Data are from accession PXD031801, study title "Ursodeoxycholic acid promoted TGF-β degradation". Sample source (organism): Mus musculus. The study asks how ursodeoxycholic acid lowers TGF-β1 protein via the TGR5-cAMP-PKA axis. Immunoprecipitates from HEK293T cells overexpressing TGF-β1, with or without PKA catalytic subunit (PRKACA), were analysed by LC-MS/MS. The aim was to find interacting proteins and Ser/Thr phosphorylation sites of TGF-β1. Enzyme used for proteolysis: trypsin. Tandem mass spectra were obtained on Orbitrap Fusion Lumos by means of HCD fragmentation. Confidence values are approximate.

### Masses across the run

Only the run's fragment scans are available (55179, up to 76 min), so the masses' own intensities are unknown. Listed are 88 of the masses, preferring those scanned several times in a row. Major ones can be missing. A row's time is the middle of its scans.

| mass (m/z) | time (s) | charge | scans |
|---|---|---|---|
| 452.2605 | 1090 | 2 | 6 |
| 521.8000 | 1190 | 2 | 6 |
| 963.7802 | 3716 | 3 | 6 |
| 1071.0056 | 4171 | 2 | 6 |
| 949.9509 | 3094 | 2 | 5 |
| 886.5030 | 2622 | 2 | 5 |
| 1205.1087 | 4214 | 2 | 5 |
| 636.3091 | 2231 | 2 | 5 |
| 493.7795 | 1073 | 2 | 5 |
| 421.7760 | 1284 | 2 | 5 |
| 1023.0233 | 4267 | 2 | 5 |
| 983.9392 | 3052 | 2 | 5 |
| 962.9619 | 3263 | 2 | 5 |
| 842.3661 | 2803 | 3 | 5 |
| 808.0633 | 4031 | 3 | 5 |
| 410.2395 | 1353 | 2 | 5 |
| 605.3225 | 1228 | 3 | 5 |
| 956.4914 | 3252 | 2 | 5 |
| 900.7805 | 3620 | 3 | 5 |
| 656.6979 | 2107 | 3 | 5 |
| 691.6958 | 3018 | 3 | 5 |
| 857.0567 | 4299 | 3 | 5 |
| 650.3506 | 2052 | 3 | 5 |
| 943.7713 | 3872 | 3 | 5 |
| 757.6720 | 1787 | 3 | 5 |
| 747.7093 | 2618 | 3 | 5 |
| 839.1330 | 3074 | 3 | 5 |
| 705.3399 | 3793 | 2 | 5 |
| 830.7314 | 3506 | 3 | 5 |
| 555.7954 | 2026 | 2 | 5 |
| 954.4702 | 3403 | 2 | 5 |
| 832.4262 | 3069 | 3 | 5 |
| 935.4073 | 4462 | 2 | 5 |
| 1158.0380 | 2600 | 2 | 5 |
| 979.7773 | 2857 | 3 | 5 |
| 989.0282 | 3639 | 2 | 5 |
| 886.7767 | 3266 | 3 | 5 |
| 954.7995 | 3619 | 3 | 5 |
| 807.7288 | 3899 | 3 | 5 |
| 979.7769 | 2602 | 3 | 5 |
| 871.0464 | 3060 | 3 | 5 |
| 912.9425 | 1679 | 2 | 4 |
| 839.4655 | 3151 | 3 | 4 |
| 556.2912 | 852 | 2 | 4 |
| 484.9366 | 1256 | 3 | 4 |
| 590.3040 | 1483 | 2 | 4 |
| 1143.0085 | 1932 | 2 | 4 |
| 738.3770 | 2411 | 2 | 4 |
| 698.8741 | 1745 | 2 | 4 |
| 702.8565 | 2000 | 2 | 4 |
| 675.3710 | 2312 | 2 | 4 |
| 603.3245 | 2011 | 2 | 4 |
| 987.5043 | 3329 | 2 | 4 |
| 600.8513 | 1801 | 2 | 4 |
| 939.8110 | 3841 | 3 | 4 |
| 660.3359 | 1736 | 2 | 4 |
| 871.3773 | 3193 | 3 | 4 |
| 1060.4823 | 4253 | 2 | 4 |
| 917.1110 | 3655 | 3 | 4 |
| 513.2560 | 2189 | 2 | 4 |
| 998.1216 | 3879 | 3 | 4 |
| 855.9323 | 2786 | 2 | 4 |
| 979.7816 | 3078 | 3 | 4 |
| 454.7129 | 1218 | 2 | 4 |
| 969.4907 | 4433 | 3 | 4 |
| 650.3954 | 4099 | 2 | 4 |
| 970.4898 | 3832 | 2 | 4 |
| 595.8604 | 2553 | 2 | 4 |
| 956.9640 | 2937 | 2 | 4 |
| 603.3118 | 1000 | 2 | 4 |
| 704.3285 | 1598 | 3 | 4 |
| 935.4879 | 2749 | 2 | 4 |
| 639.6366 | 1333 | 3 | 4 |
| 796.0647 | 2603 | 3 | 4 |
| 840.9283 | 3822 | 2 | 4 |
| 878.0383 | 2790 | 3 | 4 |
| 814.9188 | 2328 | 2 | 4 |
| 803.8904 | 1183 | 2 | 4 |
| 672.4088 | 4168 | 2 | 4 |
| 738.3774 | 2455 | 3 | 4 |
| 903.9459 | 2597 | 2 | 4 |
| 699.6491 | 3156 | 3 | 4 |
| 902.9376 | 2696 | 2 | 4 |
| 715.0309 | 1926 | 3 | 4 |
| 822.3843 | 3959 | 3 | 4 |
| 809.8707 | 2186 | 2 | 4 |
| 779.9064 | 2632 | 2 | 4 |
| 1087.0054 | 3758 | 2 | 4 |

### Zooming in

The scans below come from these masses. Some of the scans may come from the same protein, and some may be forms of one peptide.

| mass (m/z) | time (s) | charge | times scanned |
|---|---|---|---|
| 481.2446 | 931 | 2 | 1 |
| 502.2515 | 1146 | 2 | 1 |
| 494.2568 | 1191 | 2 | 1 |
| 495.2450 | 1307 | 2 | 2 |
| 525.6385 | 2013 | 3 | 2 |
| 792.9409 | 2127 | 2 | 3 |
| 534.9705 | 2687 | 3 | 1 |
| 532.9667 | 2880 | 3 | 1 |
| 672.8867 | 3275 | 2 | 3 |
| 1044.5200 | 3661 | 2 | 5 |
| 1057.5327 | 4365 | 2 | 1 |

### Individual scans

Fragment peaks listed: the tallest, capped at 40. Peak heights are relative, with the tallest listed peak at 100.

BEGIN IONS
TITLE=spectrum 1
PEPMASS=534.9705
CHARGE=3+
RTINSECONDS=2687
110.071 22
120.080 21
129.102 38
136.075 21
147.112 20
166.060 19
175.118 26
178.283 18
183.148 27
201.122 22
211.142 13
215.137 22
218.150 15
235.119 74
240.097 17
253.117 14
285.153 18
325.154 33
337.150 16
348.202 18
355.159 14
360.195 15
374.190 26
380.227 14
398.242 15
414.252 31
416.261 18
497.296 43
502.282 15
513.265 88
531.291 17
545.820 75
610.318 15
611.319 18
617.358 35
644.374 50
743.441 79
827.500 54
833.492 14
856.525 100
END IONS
Top hit: [Formyl]-AGKLDPHLVLDQLR 0.85 or none of these 0.15
From: Myosin-10 (Myh10, Q61879) (or a close relative)
Matched peaks: 110.071 [imm. H]; 175.118 [y1]; 235.119 [internal PH]; 285.153 [b3]; 348.202 [internal PHL]; 374.190 [b7++]; 380.227 [b4-H2O]; 398.242 [b4]; 416.261 [y3]; 497.296 [y8++]; 513.265 [b5]; 531.291 [y4]; 545.820 [y9++]; 610.318 [b6]; 644.374 [y5]; 743.441 [y6]; 856.525 [y7]

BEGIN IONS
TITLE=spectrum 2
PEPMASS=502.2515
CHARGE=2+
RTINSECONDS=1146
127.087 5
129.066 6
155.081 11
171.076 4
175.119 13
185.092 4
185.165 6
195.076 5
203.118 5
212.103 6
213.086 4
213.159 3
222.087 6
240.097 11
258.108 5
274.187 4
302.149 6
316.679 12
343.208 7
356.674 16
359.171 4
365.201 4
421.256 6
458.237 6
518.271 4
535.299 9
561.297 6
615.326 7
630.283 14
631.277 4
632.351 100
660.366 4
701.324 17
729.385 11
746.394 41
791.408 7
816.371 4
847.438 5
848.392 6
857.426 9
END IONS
Top hit: [Acetyl]-NTNPNFVR 0.90
From: Myosin-10 (Myh10, Q61879) (or a close relative)
Matched peaks: 129.066 [a1]; 175.119 [y1]; 212.103 [internal NP]; 240.097 [b2-H2O]; 258.108 [b2]; 274.187 [y2]; 316.679 [y5++]; 359.171 [internal PNF]; 421.256 [y3]; 458.237 [internal PNFV]; 518.271 [y4-NH3]; 535.299 [y4]; 615.326 [y5-NH3]; 632.351 [y5]; 746.394 [y6]; 847.438 [y7]

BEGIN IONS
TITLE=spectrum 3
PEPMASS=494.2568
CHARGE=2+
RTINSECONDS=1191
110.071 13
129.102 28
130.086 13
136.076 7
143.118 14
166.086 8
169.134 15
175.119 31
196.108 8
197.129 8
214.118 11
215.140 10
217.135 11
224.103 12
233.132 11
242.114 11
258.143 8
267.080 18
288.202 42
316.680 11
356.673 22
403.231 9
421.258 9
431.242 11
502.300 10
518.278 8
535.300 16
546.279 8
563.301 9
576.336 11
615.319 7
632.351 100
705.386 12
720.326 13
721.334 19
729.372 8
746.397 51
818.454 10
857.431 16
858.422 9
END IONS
Compared with scan 2, the neutral mass is about 15.99 Da lighter. Recurring here: that scan's y1, y3, y4, y5, y5++ and y6. Moved by the same mass: that scan's b2 to 242.114.
Top hit: [Delta:H(2)C(2)]-NTNPNFVR 0.85 or none of these 0.15
From: Myosin-10 (Myh10, Q61879) (or a close relative)
Matched peaks: 175.119 [y1]; 214.118 [a2]; 224.103 [b2-H2O]; 242.114 [b2]; 316.680 [y5++]; 421.258 [y3]; 518.278 [y4-NH3]; 535.300 [y4]; 615.319 [y5-NH3]; 632.351 [y5]; 729.372 [y6-NH3]; 746.397 [y6]

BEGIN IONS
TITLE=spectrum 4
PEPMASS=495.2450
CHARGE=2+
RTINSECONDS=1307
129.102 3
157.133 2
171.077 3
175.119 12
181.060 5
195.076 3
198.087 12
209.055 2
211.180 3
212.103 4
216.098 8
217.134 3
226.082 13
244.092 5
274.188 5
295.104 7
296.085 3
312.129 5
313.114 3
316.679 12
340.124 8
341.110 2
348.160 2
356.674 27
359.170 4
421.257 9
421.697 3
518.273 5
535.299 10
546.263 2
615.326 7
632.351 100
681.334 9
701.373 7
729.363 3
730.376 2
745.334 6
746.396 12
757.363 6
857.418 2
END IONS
Compared with scan 3, this peptide measures about 1.98 Da heavier. Shared peaks include that scan's y1, y3, y4, y5, y5++ and y6. Shifted by that mass: that scan's b2 to 244.092.
Top hit: [Formyl]-NTNPNFVR 0.80 or NT[Formyl]NPNFVR 0.10
From: Myosin-10 (Myh10, Q61879) (or a close relative)
Matched peaks, assuming the first: 175.119 [y1]; 212.103 [internal NP]; 216.098 [a2]; 226.082 [b2-H2O]; 244.092 [b2]; 274.188 [y2]; 316.679 [y5++]; 340.124 [b3-H2O]; 341.110 [b3-NH3]; 359.170 [internal PNF]; 421.257 [y3]; 518.273 [y4-NH3]; 535.299 [y4]; 615.326 [y5-NH3]; 632.351 [y5]; 729.363 [y6-NH3]; 746.396 [y6]

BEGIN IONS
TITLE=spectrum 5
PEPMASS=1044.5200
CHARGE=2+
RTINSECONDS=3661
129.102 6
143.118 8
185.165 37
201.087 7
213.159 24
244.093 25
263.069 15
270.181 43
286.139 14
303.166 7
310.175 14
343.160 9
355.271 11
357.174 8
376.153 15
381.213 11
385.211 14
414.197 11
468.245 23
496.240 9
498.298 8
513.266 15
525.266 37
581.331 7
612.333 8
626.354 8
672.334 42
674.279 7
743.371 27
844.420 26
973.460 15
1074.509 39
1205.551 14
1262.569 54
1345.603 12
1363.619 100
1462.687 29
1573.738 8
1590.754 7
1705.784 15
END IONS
Top hit: IVGLDQVTGMTETAFGSAYK 0.99
From: Myosin-10 (Myh10, Q61879)
Matched peaks: 129.102 [y1-H2O]; 185.165 [a2]; 213.159 [b2]; 244.093 [internal DQ]; 270.181 [b3]; 286.139 [internal GLD]; 310.175 [y2]; 343.160 [internal DQV]; 357.174 [internal LDQ]; 381.213 [y3]; 385.211 [internal VGLD]; 414.197 [internal GLDQ]; 468.245 [y4]; 525.266 [y5]; 626.354 [b6]; 672.334 [y6]; 743.371 [y7]; 844.420 [y8]; 973.460 [y9]; 1074.509 [y10]; 1205.551 [y11]; 1262.569 [y12]; 1345.603 [y13-H2O]; 1363.619 [y13]; 1462.687 [y14]; 1590.754 [y15]; 1705.784 [y16]

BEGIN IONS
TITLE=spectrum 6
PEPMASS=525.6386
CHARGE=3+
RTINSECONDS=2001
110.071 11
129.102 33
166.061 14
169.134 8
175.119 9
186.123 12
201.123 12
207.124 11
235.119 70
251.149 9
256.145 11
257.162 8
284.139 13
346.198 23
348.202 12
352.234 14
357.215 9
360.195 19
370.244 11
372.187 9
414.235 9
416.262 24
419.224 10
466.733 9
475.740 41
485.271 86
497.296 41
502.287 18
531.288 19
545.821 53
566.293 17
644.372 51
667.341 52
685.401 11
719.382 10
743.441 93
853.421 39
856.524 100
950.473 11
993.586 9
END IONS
Relative to scan 1, the neutral mass is about 28.00 Da lighter. Recurring here: scan 1's y1, y3, y4, y5, y6, y7, y8++ and y9++. Shifted by that mass, divided by the ion's charge: scan 1's b3 to 257.162, b4 to 370.244, b5 to 485.271, b7++ to 360.195.
Top hit: AGKLDPHLVLDQLR 0.99
From: Myosin-10 (Myh10, Q61879) (or a close relative)
Matched peaks: 110.071 [imm. H]; 175.119 [y1]; 186.123 [internal GK]; 207.124 [internal PH-CO]; 235.119 [internal PH]; 251.149 [internal HL]; 257.162 [b3]; 348.202 [internal PHL]; 352.234 [b4-H2O]; 357.215 [internal KLD]; 360.195 [b7++]; 370.244 [b4]; 414.235 [internal GKLD]; 416.262 [y3]; 485.271 [b5]; 497.296 [y8++]; 531.288 [y4]; 545.821 [y9++]; 644.372 [y5]; 719.382 [b7]; 743.441 [y6]; 856.524 [y7]; 993.586 [y8]

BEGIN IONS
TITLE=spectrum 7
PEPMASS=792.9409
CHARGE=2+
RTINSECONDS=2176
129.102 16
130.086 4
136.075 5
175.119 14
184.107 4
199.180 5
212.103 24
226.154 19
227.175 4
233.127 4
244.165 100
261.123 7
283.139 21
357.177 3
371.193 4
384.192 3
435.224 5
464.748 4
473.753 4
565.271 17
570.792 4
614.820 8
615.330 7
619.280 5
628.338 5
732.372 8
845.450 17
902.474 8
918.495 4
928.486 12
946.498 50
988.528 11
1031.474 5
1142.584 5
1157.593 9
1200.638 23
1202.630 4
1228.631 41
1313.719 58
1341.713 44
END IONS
Top hit: [Acetyl]-QRYEILTPNAIPK 0.80 or none of these 0.20
From: Myosin-10 (Myh10, Q61879) (or a close relative), if the peptide is right
Matched peaks: 129.102 [y1-H2O]; 130.086 [y1-NH3]; 136.075 [imm. Y]; 184.107 [internal PN-CO]; 199.180 [internal IL-CO]; 212.103 [internal PN]; 226.154 [y2-H2O]; 227.175 [internal IL]; 244.165 [y2]; 283.139 [internal PNA]; 464.748 [b7-H2O++]; 473.753 [b7++]; 570.792 [b9-NH3++]; 614.820 [b10++]; 619.280 [b4]; 732.372 [b5]; 845.450 [b6]; 928.486 [b7-H2O]; 946.498 [b7]; 1157.593 [b9]; 1200.638 [a10]; 1228.631 [b10]; 1313.719 [a11]; 1341.713 [b11]

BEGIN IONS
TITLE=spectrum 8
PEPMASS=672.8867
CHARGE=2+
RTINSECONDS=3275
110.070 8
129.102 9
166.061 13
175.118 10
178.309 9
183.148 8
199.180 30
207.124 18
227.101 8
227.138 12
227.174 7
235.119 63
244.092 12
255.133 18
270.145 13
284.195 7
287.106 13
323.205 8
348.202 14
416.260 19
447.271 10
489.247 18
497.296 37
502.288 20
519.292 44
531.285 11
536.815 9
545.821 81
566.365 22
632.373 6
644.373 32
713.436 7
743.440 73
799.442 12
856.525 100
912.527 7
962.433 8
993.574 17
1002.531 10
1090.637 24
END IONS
Compared with scan 6, this peptide measures about 230.14 Da lighter. Recurring here: that scan's y3, y4, y5, y6, y7, y8, y8++ and y9++. Moved by the same mass: scan 6's b5 to 255.133 (b2 here), b7 to 489.247 (b4 here).
Top hit: [Delta:H(2)C(2)]-LDPHLVLDQLR 0.85 or none of these 0.15
From: Myosin-10 (Myh10, Q61879) (or a close relative)
Matched peaks: 110.070 [imm. H]; 175.118 [y1]; 207.124 [internal PH-CO]; 227.138 [a2]; 235.119 [internal PH]; 244.092 [internal DQ]; 255.133 [b2]; 348.202 [internal PHL]; 416.260 [y3]; 447.271 [internal PHLV]; 489.247 [b4]; 497.296 [y8++]; 531.285 [y4]; 536.815 [y9-H2O++]; 545.821 [y9++]; 644.373 [y5]; 743.440 [y6]; 856.525 [y7]; 993.574 [y8]; 1090.637 [y9]

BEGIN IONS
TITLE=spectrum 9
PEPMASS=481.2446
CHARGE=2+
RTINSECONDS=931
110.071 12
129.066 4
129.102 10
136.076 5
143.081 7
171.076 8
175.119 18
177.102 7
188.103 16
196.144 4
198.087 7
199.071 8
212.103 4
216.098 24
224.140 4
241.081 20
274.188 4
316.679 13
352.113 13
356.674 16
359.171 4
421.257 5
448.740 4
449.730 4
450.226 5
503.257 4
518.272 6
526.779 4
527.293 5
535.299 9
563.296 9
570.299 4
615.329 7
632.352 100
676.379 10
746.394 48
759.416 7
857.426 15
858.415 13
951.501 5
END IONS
Against scan 3, this peptide measures about 26.02 Da lighter. The peaks in common include scan 3's y1, y3, y4, y5, y5++ and y6.
Top hit: NTNPNFVR 0.99
From: Myosin-10 (Myh10, Q61879) (or a close relative)
Matched peaks: 175.119 [y1]; 188.103 [a2]; 198.087 [b2-H2O]; 199.071 [b2-NH3]; 212.103 [internal NP]; 216.098 [b2]; 274.188 [y2]; 316.679 [y5++]; 359.171 [internal PNF]; 421.257 [y3]; 518.272 [y4-NH3]; 535.299 [y4]; 615.329 [y5-NH3]; 632.352 [y5]; 746.394 [y6]

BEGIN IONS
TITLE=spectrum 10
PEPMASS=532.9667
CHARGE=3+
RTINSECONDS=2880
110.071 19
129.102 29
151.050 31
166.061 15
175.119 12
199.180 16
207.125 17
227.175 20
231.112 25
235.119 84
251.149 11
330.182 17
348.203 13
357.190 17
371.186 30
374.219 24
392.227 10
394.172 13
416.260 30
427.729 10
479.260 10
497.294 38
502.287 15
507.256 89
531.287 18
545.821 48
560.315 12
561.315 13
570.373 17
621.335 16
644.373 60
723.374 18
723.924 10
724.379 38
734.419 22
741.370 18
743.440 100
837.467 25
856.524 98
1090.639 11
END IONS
Top hit: no reliable match

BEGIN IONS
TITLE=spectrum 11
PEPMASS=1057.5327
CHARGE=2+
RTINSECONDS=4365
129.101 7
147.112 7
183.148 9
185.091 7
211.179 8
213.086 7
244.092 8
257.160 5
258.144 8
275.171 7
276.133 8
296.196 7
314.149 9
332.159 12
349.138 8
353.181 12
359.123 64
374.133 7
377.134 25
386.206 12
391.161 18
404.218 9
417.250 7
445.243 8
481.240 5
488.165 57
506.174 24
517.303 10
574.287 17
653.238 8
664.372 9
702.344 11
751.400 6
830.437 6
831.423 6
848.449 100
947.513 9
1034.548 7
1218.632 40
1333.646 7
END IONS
Top hit: KEGPGALGGEPSPPTHSPSRR 0.35 or none of these 0.65
Matched peaks: 258.144 [b2]; 1034.548 [y9]; 1218.632 [y11]

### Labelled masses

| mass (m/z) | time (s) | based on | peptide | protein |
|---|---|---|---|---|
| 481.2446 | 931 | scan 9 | NTNPNFVR | Myh10 (or a close relative) |
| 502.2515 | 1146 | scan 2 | [Acetyl]-NTNPNFVR | Myh10 (or a close relative) |
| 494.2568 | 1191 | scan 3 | [Delta:H(2)C(2)]-NTNPNFVR | Myh10 (or a close relative) |
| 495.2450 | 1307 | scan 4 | [Formyl]-NTNPNFVR (site uncertain) | Myh10 (or a close relative) |
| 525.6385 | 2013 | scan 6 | AGKLDPHLVLDQLR | Myh10 (or a close relative) |
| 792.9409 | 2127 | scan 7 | [Acetyl]-QRYEILTPNAIPK (uncertain) | Myh10 (or a close relative), if the peptide is right |
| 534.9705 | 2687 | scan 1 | [Formyl]-AGKLDPHLVLDQLR | Myh10 (or a close relative) |
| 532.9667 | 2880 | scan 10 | unknown | - |
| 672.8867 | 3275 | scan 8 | [Delta:H(2)C(2)]-LDPHLVLDQLR | Myh10 (or a close relative) |
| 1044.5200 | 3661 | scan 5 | IVGLDQVTGMTETAFGSAYK | Myh10 |
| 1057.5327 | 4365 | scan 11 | KEGPGALGGEPSPPTHSPSRR (only a guess) | - |

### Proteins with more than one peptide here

- Scans 1, 2, 3, 4, 5, 6, 8 and 9: 4 peptides of Myosin-10 (Myh10, Q61879). These scans cover residues 625-644, 670-677 and 687-700 of its 1976 residues. 3 of the peptides could also come from a close relative. Scan 7 may belong here too.